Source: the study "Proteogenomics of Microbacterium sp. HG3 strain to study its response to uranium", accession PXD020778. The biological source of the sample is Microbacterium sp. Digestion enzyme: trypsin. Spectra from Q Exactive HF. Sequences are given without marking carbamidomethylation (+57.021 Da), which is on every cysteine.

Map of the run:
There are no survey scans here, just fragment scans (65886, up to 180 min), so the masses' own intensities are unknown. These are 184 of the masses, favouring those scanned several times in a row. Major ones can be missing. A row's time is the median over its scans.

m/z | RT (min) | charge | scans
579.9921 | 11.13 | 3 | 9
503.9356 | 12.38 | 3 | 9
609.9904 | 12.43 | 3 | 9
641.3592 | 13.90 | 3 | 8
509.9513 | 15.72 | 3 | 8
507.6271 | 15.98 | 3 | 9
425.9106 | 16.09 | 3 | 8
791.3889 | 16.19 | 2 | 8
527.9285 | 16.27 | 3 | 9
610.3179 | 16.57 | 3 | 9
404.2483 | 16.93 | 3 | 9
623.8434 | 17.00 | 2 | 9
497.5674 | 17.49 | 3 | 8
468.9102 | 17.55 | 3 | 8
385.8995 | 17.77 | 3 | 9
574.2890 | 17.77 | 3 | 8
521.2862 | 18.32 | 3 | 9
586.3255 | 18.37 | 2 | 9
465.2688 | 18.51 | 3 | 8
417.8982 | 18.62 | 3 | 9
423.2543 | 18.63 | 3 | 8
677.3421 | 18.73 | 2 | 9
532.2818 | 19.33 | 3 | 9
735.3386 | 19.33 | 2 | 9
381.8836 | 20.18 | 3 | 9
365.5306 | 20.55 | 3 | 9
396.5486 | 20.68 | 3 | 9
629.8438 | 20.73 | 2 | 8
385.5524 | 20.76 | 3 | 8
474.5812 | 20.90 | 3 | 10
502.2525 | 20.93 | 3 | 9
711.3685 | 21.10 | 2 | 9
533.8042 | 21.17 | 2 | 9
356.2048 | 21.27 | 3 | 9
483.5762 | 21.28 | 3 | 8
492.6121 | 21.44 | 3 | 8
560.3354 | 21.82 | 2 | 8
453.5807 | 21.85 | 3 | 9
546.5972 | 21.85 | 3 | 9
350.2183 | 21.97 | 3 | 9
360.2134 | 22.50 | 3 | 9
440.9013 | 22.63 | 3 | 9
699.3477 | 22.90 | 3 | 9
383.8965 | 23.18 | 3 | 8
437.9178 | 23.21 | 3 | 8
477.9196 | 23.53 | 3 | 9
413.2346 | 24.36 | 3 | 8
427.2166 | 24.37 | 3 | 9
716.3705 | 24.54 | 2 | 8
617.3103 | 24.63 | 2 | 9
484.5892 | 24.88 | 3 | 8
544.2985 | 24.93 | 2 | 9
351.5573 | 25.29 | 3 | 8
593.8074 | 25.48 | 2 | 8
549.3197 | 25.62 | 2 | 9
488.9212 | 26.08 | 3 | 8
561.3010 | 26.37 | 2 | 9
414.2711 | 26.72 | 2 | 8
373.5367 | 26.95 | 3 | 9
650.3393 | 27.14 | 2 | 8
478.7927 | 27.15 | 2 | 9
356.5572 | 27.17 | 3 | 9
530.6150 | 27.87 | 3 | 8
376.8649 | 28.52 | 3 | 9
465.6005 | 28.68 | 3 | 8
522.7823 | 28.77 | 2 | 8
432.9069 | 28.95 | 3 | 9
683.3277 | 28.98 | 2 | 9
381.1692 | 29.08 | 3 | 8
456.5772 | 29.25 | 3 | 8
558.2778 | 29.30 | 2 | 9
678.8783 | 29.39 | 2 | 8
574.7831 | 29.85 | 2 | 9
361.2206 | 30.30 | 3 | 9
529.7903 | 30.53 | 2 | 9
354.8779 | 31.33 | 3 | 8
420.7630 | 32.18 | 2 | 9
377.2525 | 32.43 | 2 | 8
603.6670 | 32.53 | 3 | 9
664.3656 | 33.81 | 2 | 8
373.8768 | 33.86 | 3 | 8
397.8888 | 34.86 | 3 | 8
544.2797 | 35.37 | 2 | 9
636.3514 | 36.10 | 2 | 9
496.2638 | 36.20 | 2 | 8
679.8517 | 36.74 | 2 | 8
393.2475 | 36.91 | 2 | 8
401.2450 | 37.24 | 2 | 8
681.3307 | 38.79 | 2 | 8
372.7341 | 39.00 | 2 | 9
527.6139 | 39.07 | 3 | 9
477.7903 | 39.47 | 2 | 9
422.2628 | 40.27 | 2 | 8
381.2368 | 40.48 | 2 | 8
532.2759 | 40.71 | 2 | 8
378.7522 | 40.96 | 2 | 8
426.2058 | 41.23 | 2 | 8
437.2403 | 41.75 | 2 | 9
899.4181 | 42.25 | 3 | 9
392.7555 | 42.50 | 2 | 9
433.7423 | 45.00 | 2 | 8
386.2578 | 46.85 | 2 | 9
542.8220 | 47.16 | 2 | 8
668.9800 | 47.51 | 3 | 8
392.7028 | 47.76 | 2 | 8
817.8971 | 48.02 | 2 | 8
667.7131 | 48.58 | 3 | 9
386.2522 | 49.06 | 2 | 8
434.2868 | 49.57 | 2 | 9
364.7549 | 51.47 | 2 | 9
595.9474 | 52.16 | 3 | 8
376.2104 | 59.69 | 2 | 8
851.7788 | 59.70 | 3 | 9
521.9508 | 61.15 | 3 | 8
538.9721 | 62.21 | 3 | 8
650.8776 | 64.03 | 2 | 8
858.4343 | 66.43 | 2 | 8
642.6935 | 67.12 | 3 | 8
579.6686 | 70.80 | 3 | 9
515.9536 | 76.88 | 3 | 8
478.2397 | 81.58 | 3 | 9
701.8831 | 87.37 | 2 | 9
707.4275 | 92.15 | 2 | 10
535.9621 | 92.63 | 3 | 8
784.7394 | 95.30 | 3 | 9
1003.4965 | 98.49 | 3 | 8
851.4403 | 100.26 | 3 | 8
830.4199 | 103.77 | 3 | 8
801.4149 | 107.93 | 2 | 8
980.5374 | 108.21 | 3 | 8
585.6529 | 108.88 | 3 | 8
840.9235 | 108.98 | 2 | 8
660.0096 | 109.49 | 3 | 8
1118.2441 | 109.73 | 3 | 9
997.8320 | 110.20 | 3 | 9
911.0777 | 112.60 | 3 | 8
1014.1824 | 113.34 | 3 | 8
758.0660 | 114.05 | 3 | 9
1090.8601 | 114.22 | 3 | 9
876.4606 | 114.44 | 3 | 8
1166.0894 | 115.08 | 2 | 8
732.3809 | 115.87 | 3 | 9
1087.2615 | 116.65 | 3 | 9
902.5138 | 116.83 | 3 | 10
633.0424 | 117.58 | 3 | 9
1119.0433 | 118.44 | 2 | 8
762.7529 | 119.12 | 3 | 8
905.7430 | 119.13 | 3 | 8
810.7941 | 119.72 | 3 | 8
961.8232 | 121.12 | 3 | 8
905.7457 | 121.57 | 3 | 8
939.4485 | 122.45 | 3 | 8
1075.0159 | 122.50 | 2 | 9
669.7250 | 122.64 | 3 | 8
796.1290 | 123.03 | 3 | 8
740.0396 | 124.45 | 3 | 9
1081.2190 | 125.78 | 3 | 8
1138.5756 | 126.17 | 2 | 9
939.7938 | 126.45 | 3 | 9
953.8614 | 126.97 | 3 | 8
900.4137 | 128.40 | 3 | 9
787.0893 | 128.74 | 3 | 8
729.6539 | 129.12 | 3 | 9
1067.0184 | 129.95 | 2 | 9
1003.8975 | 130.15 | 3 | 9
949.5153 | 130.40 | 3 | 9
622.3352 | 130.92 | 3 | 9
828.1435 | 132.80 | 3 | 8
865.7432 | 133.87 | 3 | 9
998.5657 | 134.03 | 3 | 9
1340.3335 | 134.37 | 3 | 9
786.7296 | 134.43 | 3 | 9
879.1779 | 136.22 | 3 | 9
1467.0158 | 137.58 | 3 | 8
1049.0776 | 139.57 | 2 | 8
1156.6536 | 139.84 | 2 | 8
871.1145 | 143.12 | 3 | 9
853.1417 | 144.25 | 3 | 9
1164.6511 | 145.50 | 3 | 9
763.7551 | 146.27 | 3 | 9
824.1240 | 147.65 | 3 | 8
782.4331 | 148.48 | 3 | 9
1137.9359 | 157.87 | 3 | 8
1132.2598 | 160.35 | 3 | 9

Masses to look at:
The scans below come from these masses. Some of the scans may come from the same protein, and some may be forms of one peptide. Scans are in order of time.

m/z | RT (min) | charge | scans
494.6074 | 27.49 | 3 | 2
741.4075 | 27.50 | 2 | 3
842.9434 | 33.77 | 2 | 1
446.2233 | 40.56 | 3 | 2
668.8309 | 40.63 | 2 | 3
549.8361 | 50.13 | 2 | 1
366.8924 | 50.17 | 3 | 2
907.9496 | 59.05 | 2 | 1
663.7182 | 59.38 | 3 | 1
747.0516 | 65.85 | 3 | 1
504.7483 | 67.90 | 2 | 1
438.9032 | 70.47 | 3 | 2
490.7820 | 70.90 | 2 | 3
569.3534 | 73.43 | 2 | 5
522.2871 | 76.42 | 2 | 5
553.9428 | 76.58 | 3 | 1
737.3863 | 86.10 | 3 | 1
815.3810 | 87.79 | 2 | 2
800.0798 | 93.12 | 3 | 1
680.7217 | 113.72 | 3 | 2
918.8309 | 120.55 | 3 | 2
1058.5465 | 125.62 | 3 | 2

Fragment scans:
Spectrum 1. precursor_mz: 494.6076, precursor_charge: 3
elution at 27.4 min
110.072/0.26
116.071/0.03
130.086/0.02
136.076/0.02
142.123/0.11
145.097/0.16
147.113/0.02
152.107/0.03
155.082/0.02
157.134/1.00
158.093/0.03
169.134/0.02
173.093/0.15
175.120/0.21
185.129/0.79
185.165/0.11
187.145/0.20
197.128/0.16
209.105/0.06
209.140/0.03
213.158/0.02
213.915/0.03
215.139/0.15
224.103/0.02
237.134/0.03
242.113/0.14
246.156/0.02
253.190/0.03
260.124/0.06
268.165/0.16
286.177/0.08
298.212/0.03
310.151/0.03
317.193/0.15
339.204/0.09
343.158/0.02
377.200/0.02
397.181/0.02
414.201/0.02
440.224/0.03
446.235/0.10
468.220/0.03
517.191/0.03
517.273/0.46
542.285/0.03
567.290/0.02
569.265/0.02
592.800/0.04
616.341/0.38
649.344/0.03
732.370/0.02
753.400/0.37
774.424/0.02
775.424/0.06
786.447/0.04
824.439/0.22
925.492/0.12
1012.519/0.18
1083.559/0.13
Annotated peaks: y1 (175.120) | y2 (246.156) | y3 (317.193) | y4 (446.235) | y5 (517.273) | y6 (616.341) | y7 (753.400) | y7^2 (377.200) | y8 (824.439) | y9 (925.492) | y10 (1012.519) | y11 (1083.559) | y11^2 (542.285) | y12^2 (592.800) | y13^2 (649.344) | b2 (185.129) | b3 (298.212) | y1-NH3 (158.093) | a2 (157.134) | internal-TA-CO (145.097) | internal-TA-H2O (155.082) | internal-TA (173.093) | internal-LT-CO (187.145) | internal-LT-H2O (197.128) | internal-AH (209.105) | internal-HV-CO (209.140) | internal-LT (215.139) | internal-HV (237.134) | internal-TAS-H2O (242.113) | internal-TAS (260.124) | internal-ALT-H2O (268.165) | internal-ALT (286.177) | internal-TAH (310.151) | internal-STAH (397.181) | imm(H) (110.072)
Assignment: LALTASTAHVAEAAR (confidence 99%)

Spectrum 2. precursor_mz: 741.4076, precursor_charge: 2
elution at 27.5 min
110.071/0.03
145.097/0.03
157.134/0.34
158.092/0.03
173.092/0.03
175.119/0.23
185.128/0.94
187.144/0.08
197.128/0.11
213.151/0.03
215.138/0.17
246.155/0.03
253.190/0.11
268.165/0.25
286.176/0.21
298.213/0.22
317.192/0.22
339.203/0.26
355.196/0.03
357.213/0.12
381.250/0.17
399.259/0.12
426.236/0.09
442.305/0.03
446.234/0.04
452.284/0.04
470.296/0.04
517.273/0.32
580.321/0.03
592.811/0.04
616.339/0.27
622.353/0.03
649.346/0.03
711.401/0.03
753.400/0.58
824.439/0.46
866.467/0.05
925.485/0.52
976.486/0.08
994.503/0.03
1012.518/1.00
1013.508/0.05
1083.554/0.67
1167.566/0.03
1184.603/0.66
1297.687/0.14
The same neutral mass as scan 1, in a different charge state and at about the same time. Recurring here: that scan's y5, y6, y7, y8, y9, y10, y11 and y13^2.
Annotated peaks: y1 (175.119) | y2 (246.155) | y3 (317.192) | y4 (446.234) | y5 (517.273) | y6 (616.339) | y7 (753.400) | y8 (824.439) | y9 (925.485) | y10 (1012.518) | y11 (1083.554) | y12 (1184.603) | y13 (1297.687) | y13^2 (649.346) | b2 (185.128) | b3 (298.213) | b4 (399.259) | b5 (470.296) | b9 (866.467) | y1-NH3 (158.092) | y10-H2O (994.503) | y12-NH3 (1167.566) | b4-H2O (381.250) | b5-H2O (452.284) | b8-H2O (711.401) | a2 (157.134) | a5 (442.305) | internal-TA-CO (145.097) | internal-TA (173.092) | internal-LT-CO (187.144) | internal-LT-H2O (197.128) | internal-LT (215.138) | internal-ALT-H2O (268.165) | internal-ALT (286.176) | internal-ALTA (357.213) | imm(H) (110.071)
Assignment: LALTASTAHVAEAAR (confidence 99%)

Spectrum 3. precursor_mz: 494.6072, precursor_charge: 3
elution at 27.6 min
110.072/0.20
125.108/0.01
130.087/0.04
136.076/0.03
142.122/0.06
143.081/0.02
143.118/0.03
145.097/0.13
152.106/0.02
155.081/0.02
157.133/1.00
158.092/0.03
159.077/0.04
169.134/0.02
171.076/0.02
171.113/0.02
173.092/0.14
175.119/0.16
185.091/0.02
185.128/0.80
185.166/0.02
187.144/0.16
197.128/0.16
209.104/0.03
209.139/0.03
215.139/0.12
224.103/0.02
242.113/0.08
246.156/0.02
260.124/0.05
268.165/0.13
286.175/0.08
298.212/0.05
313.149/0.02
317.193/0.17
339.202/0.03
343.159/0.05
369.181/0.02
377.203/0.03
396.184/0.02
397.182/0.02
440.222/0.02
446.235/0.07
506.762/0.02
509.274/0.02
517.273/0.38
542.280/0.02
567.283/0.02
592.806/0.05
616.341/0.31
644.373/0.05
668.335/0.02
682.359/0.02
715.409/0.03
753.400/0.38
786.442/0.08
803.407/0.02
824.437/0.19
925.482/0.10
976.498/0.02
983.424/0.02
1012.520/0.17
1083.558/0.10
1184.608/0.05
The same neutral mass as scan 2, in a different charge state and at about the same time. Recurring here: that scan's y5, y6, y7, y8, y9, y10, y11 and y12.
Annotated peaks: y1 (175.119) | y2 (246.156) | y3 (317.193) | y4 (446.235) | y5 (517.273) | y6 (616.341) | y7 (753.400) | y7^2 (377.203) | y8 (824.437) | y9 (925.482) | y10 (1012.520) | y10^2 (506.762) | y11 (1083.558) | y11^2 (542.280) | y12 (1184.608) | y12^2 (592.806) | b2 (185.128) | b3 (298.212) | y1-NH3 (158.092) | a2 (157.133) | internal-AA (143.081) | internal-VA-CO (143.118) | internal-TA-CO (145.097) | internal-TA-H2O (155.081) | internal-AS (159.077) | internal-VA (171.113) | internal-TA (173.092) | internal-LT-CO (187.144) | internal-LT-H2O (197.128) | internal-AH (209.104) | internal-LT (215.139) | internal-TAS-H2O (242.113) | internal-TAS (260.124) | internal-ALT-H2O (268.165) | internal-ALT (286.175) | internal-AEAA (343.159) | internal-STAH (397.182) | imm(H) (110.072)
Assignment: LALTASTAHVAEAAR (confidence 99%)

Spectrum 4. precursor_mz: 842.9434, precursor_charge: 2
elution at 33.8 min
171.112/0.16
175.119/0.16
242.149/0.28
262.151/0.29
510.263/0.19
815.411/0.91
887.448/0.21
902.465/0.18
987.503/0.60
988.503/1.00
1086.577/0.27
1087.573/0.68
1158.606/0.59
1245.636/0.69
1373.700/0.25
Annotated peaks: y1 (175.119) | y7 (815.411) | y9 (987.503) | y10 (1086.577) | b2 (171.112) | b3 (242.149) | b7-H2O (510.263)
Assignment: GLAAGASAVTAPSTHFAR (confidence 90%)

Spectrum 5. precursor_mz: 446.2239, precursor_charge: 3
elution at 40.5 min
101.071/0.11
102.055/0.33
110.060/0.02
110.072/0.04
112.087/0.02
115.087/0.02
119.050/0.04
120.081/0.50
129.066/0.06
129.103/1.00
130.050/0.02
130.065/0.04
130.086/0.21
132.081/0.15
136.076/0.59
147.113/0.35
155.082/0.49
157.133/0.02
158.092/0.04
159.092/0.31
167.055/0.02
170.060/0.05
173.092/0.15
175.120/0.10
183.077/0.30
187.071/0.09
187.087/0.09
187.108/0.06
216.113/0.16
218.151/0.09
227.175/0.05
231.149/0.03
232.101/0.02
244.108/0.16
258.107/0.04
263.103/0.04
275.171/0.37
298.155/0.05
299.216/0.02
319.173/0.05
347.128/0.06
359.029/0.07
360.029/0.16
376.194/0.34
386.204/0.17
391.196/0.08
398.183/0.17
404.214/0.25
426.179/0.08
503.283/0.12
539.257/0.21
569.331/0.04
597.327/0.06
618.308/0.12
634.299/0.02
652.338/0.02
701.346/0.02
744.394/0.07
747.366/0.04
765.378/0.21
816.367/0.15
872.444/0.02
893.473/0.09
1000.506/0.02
Annotated peaks: y1 (147.113) | y2 (218.151) | y3 (275.171) | y4 (404.214) | y5 (503.283) | y6 (618.308) | y7 (765.378) | y8 (893.473) | b3 (258.107) | y1-H2O (129.103) | y1-NH3 (130.086) | y4-H2O (386.204) | y7-H2O (747.366) | b2-H2O (183.077) | b4-H2O (426.179) | b6-H2O (701.346) | b7-H2O (816.367) | a1 (102.055) | a2 (173.092) | internal-AG-CO (101.071) | internal-AG (129.066) | internal-EG (187.071) | internal-GW-CO (216.113) | internal-GW (244.108) | internal-FD (263.103) | internal-KFD (391.196) | imm(F) (120.081) | imm(W) (159.092)
Assignment: EAGWKFDVEGAK (confidence 99%)

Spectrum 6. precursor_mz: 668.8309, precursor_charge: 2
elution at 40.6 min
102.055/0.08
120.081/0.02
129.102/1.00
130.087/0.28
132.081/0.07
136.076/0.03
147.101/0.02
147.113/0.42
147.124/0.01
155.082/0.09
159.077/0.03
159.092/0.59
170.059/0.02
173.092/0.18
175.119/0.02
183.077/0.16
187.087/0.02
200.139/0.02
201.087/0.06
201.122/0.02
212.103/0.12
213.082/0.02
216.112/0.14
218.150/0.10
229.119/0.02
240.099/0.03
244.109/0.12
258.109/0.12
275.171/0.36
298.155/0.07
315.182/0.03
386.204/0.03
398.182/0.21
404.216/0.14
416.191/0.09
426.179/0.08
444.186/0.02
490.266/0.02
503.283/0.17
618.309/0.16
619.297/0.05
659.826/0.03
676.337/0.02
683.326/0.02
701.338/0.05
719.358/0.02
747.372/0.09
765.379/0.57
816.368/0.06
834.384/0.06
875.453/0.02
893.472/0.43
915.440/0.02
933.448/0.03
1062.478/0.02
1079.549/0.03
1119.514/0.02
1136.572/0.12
Same neutral mass as scan 5, in a different charge state and at about the same time. Recurring here: scan 5's y1, y2, y3, y4, y5, y6, y7 and y8.
Annotated peaks: y1 (147.113) | y2 (218.150) | y3 (275.171) | y4 (404.216) | y5 (503.283) | y6 (618.309) | y7 (765.379) | y8 (893.472) | y9 (1079.549) | y10 (1136.572) | b2 (201.087) | b3 (258.109) | b4 (444.186) | b6 (719.358) | b7 (834.384) | b8 (933.448) | b10 (1119.514) | y1-H2O (129.102) | y1-NH3 (130.087) | y2-H2O (200.139) | y2-NH3 (201.122) | y4-H2O (386.204) | y7-H2O (747.372) | b2-H2O (183.077) | b3-H2O (240.099) | b4-H2O (426.179) | b6-H2O (701.338) | b7-H2O (816.368) | b8-H2O (915.440) | a1 (102.055) | a2 (173.092) | a4 (416.191) | precursor-H2O^2 (659.826) | internal-GW-CO (216.112) | internal-VE (229.119) | internal-GW (244.109) | internal-WK (315.182) | internal-KFDV (490.266) | imm(F) (120.081) | imm(W) (159.092)
Assignment: EAGWKFDVEGAK (confidence 99%)

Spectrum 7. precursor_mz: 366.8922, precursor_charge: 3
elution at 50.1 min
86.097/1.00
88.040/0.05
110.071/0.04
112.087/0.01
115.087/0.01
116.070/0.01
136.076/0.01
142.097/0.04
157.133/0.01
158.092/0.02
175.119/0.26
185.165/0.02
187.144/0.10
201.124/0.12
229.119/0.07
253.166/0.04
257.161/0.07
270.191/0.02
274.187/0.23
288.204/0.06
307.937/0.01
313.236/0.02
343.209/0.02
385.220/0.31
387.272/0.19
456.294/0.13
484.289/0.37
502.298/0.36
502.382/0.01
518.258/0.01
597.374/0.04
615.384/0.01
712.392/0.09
Annotated peaks: y1 (175.119) | y2 (274.187) | y3 (387.272) | y4 (502.298) | y5 (615.384) | b2 (270.191) | b3 (385.220) | b4 (484.289) | b5 (597.374) | y1-NH3 (158.092) | y2-NH3 (257.161) | b2-NH3 (253.166) | a4 (456.294) | internal-LD-CO (201.124) | internal-LD (229.119) | imm(L/I) (86.097) | imm(D) (88.040) | imm(R-NH3) (112.087)
Assignment: LRDVLDIVR (confidence 99%)

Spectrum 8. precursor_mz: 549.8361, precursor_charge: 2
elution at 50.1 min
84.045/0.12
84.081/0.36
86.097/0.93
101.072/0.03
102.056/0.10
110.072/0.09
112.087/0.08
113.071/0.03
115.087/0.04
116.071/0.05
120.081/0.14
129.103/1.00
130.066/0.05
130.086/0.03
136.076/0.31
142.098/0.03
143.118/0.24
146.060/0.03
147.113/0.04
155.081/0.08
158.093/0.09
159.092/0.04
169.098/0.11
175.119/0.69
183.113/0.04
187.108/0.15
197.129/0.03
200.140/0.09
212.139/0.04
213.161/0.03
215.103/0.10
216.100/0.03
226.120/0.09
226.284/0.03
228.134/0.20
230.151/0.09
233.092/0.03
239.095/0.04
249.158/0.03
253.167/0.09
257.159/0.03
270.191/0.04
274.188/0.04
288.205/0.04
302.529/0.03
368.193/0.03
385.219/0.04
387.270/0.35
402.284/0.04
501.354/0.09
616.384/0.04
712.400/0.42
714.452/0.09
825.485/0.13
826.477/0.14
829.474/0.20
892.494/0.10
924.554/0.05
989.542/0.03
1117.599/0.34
Same neutral mass as scan 7, at another charge and at about the same time. The peaks in common include scan 7's b2, b3, y1, y2 and y3.
Annotated peaks: y1 (175.119) | y2 (274.188) | y3 (387.270) | y6 (714.452) | y7 (829.474) | b2 (270.191) | b3 (385.219) | b6 (712.400) | b7 (825.485) | b8 (924.554) | y1-NH3 (158.093) | y2-NH3 (257.159) | b2-NH3 (253.167) | b3-NH3 (368.193) | internal-DV-CO (187.108) | internal-VL (213.161) | internal-DV (215.103) | imm(L/I) (86.097) | imm(R-NH3) (112.087)
Assignment: LRDVLDIVR (confidence 99%)

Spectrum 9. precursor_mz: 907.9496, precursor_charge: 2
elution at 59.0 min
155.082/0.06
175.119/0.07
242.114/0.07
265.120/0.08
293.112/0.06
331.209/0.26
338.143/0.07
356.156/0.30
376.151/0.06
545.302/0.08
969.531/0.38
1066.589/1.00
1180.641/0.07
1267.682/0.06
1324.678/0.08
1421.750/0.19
Annotated peaks: y1 (175.119) | y3 (331.209) | y5 (545.302) | y9 (969.531) | y10 (1066.589) | y11 (1180.641) | y12 (1267.682) | y13 (1324.678) | y14 (1421.750) | b2 (293.112) | b3-H2O (376.151) | a2 (265.120) | internal-PG (155.082) | internal-PGS (242.114) | internal-PGSN (356.156)
Assignment: EYTPGSNPPIVDVDGVR (confidence 99%)

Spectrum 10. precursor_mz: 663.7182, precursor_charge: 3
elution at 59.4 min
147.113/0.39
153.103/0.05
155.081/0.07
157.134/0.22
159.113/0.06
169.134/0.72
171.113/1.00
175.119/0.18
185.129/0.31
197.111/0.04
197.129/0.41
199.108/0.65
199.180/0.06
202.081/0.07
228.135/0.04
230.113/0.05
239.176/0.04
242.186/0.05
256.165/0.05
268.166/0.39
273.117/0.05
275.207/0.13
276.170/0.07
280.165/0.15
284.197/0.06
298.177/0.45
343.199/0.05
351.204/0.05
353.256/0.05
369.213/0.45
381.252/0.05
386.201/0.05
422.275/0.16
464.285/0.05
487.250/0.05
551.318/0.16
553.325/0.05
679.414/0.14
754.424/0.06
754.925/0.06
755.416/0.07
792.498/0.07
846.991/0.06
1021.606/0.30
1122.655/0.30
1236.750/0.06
Annotated peaks: y1 (147.113) | y2 (275.207) | y3 (422.275) | y4 (551.318) | y5 (679.414) | y6 (792.498) | y8 (1021.606) | y9 (1122.655) | b2 (199.108) | b3 (298.177) | b4 (369.213) | b3-H2O (280.165) | b4-H2O (351.204) | b5-H2O (464.285) | a2 (171.113) | internal-AL-CO (157.134) | internal-PV-CO (169.134) | internal-AL (185.129) | internal-PV (197.129) | internal-SN (202.081) | internal-NL (228.135) | internal-TQ (230.113) | internal-LK (242.186) | internal-ALA (256.165) | internal-PVA (268.166) | internal-FK (276.170) | internal-VAL (284.197) | internal-TQL (343.199) | internal-PVAL (381.252) | internal-LASN (386.201)
Assignment: TPVALASNLTTQLKEFKK (confidence 99%)

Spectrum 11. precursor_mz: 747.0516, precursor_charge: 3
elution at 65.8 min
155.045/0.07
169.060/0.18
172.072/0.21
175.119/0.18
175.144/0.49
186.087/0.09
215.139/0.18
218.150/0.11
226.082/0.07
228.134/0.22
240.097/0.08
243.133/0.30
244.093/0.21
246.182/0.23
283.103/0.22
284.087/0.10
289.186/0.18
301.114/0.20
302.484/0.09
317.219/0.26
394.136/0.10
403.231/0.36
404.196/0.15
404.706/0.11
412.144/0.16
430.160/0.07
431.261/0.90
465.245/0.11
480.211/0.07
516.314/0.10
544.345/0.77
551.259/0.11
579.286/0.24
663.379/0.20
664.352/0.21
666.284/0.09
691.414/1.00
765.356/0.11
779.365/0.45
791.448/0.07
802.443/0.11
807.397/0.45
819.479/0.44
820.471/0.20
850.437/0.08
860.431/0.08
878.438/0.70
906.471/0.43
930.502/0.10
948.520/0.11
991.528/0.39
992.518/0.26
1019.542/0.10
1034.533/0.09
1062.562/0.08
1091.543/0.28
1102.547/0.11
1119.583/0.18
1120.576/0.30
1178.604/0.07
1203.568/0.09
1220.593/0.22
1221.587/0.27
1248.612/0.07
Annotated peaks: y1 (175.119) | y3 (403.231) | y8 (878.438) | y10 (1119.583) | y14^2 (807.397) | b2 (228.134) | b9 (991.528) | b10 (1120.576) | y8-H2O (860.431)
Assignment: LNALTLAMYEQLGEAFAEVR (confidence 90%)

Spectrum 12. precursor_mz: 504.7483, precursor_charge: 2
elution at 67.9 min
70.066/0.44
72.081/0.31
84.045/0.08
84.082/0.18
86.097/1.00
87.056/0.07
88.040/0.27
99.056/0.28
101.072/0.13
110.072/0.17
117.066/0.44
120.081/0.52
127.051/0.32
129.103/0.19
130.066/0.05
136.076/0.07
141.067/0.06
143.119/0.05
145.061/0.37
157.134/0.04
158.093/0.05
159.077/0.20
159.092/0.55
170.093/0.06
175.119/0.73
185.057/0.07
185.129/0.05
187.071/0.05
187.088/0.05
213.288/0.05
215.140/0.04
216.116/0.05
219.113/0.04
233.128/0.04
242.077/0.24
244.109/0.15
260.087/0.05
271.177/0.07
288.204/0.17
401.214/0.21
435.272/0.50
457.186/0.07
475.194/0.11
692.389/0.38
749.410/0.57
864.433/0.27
Annotated peaks: y1 (175.119) | y2 (288.204) | y3 (435.272) | y5 (692.389) | y6 (749.410) | y7 (864.433) | b2 (145.061) | b3 (260.087) | y1-NH3 (158.093) | y2-NH3 (271.177) | b2-H2O (127.051) | b3-H2O (242.077) | a2 (117.066) | internal-GW-CO (216.116) | internal-AF (219.113) | internal-GW (244.109) | imm(L/I) (86.097) | imm(D) (88.040) | imm(F) (120.081) | imm(W) (159.092)
Assignment: GSDGWAFLR (confidence 99%)

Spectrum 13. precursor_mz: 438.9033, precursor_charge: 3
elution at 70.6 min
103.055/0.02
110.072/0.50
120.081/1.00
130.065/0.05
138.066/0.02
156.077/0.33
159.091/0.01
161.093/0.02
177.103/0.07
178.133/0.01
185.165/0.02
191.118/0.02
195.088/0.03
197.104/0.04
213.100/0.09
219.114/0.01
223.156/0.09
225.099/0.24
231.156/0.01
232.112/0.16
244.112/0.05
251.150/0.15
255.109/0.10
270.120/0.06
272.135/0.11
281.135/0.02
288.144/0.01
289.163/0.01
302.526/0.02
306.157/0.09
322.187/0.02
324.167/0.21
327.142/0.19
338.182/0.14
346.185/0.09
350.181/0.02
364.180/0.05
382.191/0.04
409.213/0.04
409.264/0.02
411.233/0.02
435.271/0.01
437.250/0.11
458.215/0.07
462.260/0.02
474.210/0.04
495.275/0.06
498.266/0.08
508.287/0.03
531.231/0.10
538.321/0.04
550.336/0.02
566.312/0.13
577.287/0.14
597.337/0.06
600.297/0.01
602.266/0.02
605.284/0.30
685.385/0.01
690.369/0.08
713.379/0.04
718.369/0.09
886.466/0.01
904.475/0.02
Annotated peaks: y2 (161.093) | y4 (411.233) | y5 (498.266) | y6 (597.337) | b2 (272.135) | b3 (458.215) | b4 (605.284) | b5 (718.369) | b7 (904.475) | b2-NH3 (255.109) | b7-H2O (886.466) | a4 (577.287) | a5 (690.369) | internal-SH-CO (197.104) | internal-SH (225.099) | internal-VSH-H2O (306.157) | internal-HIA (322.187) | internal-VSH (324.167) | internal-SHI (338.182) | internal-LVSH (437.250) | imm(H) (110.072) | imm(F) (120.081) | imm(W) (159.091)
Assignment: DRWFLVSHIAA (confidence 99%)
Likely co-fragmented peptide: HLMLAFAGFGGGH (3+, m/z 438.89): y1 (156.077) | y2 (213.100) | b2 (251.150) | y3 (270.120) | y4 (327.142) | b3 (382.191) | y5 (474.210) | b4 (495.275) | y6 (531.231) | b5 (566.312) | y7 (602.266) | b6 (713.379)

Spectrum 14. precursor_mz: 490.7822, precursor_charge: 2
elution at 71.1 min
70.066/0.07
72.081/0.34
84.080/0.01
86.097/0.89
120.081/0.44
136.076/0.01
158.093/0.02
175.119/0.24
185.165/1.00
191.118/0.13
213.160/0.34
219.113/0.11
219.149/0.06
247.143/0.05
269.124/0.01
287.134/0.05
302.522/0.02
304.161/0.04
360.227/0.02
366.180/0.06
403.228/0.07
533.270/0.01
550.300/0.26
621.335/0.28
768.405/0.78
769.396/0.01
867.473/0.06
Annotated peaks: y1 (175.119) | y2 (304.161) | y3 (403.228) | y4 (550.300) | y5 (621.335) | y6 (768.405) | y7 (867.473) | b2 (213.160) | b3 (360.227) | y1-NH3 (158.093) | y2-NH3 (287.134) | y4-NH3 (533.270) | a2 (185.165) | internal-FA-CO (191.118) | internal-FA (219.113) | internal-VF-CO (219.149) | internal-VF (247.143) | internal-FAF (366.180) | imm(V) (72.081) | imm(L/I) (86.097) | imm(F) (120.081)
Assignment: LVFAFVER (confidence 99%)

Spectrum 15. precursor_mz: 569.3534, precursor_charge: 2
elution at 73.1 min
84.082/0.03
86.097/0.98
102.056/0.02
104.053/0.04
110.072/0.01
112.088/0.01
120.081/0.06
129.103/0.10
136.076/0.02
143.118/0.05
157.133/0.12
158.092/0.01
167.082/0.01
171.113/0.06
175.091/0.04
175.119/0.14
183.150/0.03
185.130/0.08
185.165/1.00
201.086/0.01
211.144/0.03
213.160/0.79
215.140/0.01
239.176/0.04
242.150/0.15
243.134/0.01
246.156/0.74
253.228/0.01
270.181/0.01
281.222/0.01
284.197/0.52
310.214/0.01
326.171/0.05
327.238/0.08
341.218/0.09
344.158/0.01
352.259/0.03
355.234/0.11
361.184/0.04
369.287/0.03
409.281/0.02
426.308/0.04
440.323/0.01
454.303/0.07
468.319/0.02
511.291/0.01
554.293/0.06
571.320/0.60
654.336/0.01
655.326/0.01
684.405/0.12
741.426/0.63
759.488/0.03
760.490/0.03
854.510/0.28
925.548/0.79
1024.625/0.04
Annotated peaks: y1 (175.119) | y2 (246.156) | y3 (361.184) | y5 (571.320) | y6 (684.405) | y7 (741.426) | y8 (854.510) | y9 (925.548) | y10 (1024.625) | b2 (213.160) | b3 (284.197) | b5 (454.303) | y1-NH3 (158.092) | y3-NH3 (344.158) | y5-NH3 (554.293) | a2 (185.165) | a5 (426.308) | internal-VA-CO (143.118) | internal-AL-CO (157.133) | internal-VA (171.113) | internal-LP-CO (183.150) | internal-AL (185.130) | internal-LP (211.144) | internal-ALG (242.150) | internal-PID (326.171) | internal-VALG (341.218) | internal-ALGL (355.234) | imm(L/I) (86.097) | imm(R-NH3) (112.088)
Assignment: IVALGLPIDAR (confidence 99%)

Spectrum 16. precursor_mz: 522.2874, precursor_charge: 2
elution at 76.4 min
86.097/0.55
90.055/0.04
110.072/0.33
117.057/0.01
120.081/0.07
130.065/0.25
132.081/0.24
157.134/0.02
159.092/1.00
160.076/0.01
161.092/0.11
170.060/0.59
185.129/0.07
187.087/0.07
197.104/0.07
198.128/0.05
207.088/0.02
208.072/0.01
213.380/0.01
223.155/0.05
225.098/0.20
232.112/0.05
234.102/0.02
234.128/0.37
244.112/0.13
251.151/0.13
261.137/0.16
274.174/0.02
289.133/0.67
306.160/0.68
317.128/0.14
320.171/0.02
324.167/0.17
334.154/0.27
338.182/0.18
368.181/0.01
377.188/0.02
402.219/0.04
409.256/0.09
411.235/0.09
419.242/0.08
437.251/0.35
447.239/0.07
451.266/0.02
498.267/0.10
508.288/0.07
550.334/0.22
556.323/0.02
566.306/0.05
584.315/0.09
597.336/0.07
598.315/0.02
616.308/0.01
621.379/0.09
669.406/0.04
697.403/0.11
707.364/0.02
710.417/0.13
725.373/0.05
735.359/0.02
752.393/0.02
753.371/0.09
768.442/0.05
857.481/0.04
Compared with scan 13, the neutral mass is about 271.13 Da lighter. Recurring here: that scan's y2, y4, y5 and y6. Moved by the same mass: that scan's b4 to 334.154 (b2 here), b5 to 447.239 (b3 here).
Annotated peaks: y1 (90.055) | y2 (161.092) | y3 (274.174) | y4 (411.235) | y5 (498.267) | y6 (597.336) | y7 (710.417) | y8 (857.481) | b2 (334.154) | b3 (447.239) | b6-H2O (752.393) | a2 (306.160) | a3 (419.242) | internal-IA-CO (157.134) | internal-IA (185.129) | internal-SH-CO (197.104) | internal-SH-H2O (207.088) | internal-HI-CO (223.155) | internal-SH (225.098) | internal-HI (251.151) | internal-SHI-H2O (320.171) | internal-VSH (324.167) | internal-SHI (338.182) | internal-LVSH (437.251) | imm(L/I) (86.097) | imm(H) (110.072) | imm(F) (120.081) | imm(W) (159.092)
Assignment: WFLVSHIAA (confidence 99%)

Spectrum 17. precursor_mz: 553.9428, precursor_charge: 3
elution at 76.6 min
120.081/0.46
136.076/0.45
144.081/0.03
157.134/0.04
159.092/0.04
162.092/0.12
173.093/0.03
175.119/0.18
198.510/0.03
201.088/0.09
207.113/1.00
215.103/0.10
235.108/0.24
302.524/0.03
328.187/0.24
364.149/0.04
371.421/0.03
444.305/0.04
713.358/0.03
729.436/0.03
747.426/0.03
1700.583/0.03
Annotated peaks: y1 (175.119) | y3 (444.305) | y6 (729.436) | y12^2 (713.358) | b2 (235.108) | a2 (207.113) | internal-AE-CO (173.093) | internal-AE (201.088) | internal-YAE (364.149) | imm(F) (120.081) | imm(Y) (136.076)
Assignment: SFYAEAFDLGDRLR (confidence 90%)

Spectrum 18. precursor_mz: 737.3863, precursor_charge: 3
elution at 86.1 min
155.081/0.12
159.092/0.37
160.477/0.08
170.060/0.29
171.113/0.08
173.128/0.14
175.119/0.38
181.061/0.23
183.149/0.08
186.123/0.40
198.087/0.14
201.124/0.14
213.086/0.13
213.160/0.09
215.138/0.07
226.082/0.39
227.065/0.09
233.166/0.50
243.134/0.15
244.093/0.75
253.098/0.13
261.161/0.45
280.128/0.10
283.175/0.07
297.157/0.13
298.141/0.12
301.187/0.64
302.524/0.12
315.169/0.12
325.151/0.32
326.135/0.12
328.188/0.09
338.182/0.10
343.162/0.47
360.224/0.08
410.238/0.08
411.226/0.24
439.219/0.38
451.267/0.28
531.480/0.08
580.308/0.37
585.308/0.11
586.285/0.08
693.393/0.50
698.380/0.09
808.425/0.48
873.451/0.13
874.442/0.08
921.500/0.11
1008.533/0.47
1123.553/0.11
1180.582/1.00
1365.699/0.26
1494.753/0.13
Annotated peaks: y1 (175.119) | y2 (338.182) | y3 (451.267) | y4 (580.308) | y5 (693.393) | y6 (808.425) | y7 (921.500) | y8 (1008.533) | y9 (1123.553) | y10 (1180.582) | y12 (1365.699) | y13 (1494.753) | b2 (244.093) | b3 (343.162) | b2-H2O (226.082) | b2-NH3 (227.065) | b3-H2O (325.151) | b3-NH3 (326.135) | b4-NH3 (439.219) | b5-H2O (585.308) | b5-NH3 (586.285) | b6-H2O (698.380) | a3 (315.169) | internal-SL-CO (173.128) | internal-GK (186.123) | internal-SL (201.124) | internal-VL (213.160) | internal-IE-CO (215.138) | internal-LF-CO (233.166) | internal-IE (243.134) | internal-LF (261.161) | internal-DVL (328.188)
Assignment: QDVLFIEGKGDSLDLELYR (confidence 99%)

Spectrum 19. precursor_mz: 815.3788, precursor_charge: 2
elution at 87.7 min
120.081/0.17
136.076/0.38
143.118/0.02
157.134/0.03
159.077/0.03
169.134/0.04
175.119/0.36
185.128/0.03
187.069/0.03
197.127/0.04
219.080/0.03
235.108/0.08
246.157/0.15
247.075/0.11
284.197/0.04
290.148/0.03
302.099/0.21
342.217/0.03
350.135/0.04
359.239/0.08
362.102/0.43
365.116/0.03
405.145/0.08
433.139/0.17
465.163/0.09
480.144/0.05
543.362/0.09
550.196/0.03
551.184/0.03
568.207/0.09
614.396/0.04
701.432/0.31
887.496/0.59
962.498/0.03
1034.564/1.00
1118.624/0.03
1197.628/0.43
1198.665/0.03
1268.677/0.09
Annotated peaks: y1 (175.119) | y2 (246.157) | y3 (359.239) | y5 (543.362) | y6 (614.396) | y7 (701.432) | y9 (887.496) | y10 (1034.564) | y11 (1197.628) | b2 (247.075) | b3 (362.102) | b4 (433.139) | y3-NH3 (342.217) | a2 (219.080) | a4 (405.145) | internal-AL-CO (157.134) | internal-SA (159.077) | internal-AL (185.128) | internal-AY (235.108) | internal-DDA (302.099) | internal-DAY (350.135) | internal-DDAY (465.163) | imm(F) (120.081) | imm(Y) (136.076)
Assignment: MDDAYFADSAALLAR (confidence 90%)

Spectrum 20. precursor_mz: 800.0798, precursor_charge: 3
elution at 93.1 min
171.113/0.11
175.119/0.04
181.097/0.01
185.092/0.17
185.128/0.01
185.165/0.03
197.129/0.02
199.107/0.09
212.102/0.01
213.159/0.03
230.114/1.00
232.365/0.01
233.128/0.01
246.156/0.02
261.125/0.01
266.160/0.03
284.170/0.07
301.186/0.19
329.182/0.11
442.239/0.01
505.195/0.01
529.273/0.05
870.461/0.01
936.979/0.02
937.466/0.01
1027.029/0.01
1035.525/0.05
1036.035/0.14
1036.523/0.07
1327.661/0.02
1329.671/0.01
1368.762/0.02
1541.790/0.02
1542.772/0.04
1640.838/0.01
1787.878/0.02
Annotated peaks: y2 (284.170) | y4 (442.239) | y5 (529.273) | y8 (870.461) | y18^2 (1035.525) | b3 (230.114) | b4 (329.182) | y2-H2O (266.160) | y18-NH3^2 (1027.029) | b3-H2O (212.102) | a4 (301.186) | internal-AV (171.113) | internal-PT-H2O (181.097) | internal-VL-CO (185.165) | internal-VP (197.129) | internal-PT (199.107) | internal-VL (213.159) | internal-PY-CO (233.128) | internal-PY (261.125)
Assignment: SAAVPTPYEDLLRDVLESGTHK (confidence 90%)

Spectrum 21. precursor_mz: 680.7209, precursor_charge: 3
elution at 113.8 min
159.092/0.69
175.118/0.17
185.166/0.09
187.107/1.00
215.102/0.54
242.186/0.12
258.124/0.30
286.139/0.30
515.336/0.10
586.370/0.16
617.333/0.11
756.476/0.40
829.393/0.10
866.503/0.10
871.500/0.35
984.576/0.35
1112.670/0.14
Annotated peaks: y1 (175.118) | y4 (515.336) | y5 (586.370) | y7 (756.476) | y8 (871.500) | y9 (984.576) | y10 (1112.670) | b2 (215.102) | b3 (286.139) | a2 (187.107) | internal-LK (242.186) | internal-AW (258.124) | imm(W) (159.092)
Assignment: DVAWLTELKIDGLAINLR (confidence 99%)

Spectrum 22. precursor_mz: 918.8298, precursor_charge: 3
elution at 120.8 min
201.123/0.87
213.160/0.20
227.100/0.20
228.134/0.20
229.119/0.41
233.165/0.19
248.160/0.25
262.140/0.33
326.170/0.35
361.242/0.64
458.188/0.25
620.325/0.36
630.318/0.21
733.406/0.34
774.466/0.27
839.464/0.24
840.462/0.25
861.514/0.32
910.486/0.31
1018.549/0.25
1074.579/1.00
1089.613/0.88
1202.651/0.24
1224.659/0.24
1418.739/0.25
Annotated peaks: -
Assignment: not identified

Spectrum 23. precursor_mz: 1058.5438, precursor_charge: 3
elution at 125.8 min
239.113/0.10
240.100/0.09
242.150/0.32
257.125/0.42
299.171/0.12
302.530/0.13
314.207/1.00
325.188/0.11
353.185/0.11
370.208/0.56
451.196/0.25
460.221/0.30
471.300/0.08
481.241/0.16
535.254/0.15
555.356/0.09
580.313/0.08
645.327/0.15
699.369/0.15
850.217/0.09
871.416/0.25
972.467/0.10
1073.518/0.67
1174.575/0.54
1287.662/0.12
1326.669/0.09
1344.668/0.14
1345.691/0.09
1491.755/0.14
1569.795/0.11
Annotated peaks: -
Assignment: unassigned

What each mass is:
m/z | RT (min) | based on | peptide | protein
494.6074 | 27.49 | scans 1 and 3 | LALTASTAHVAEAAR | -
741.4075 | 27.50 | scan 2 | LALTASTAHVAEAAR | -
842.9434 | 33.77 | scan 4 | GLAAGASAVTAPSTHFAR | a variant or close relative of Glycosyltransferase (A0ACD4B4W7)
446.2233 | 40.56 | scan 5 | EAGWKFDVEGAK | -
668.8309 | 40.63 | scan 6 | EAGWKFDVEGAK | -
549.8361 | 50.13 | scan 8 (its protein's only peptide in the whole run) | LRDVLDIVR | glycerophosphodiester phosphodiesterase (A0A4Y4B9N0) (rests on one peptide)
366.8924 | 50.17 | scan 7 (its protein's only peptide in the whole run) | LRDVLDIVR | glycerophosphodiester phosphodiesterase (A0A4Y4B9N0) (rests on one peptide)
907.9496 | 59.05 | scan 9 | EYTPGSNPPIVDVDGVR | -
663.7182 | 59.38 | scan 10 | TPVALASNLTTQLKEFKK | -
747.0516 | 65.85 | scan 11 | LNALTLAMYEQLGEAFAEVR | -
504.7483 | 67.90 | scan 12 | GSDGWAFLR | Glycosyltransferase (A0ACD4B4W7)
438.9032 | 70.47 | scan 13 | DRWFLVSHIAA | DNA starvation/stationary phase protection protein (A0ACD4B1F5)
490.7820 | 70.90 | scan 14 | LVFAFVER | -
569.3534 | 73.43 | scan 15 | IVALGLPIDAR | DNA starvation/stationary phase protection protein (A0ACD4B1F5)
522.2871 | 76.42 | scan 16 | WFLVSHIAA | DNA starvation/stationary phase protection protein (A0ACD4B1F5)
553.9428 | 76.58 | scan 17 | SFYAEAFDLGDRLR | -
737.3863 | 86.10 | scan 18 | QDVLFIEGKGDSLDLELYR | -
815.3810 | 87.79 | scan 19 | MDDAYFADSAALLAR | -
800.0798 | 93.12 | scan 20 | SAAVPTPYEDLLRDVLESGTHK | Thymidylate synthase (A0ACD4B214)
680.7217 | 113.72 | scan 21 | DVAWLTELKIDGLAINLR | -
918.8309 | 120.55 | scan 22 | unknown | -
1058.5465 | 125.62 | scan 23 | unknown | -

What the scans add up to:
- Scans 4 and 12: 2 peptides of Glycosyltransferase (NMQ05_16690, A0ACD4B4W7, Microbacterium maritypicum) or of its close relatives.
- Scans 13, 15 and 16: 3 peptides of DNA starvation/stationary phase protection protein (NMQ05_09340, A0ACD4B1F5, Microbacterium maritypicum). These scans cover residues 75-85 and 151-161 of its 161 residues.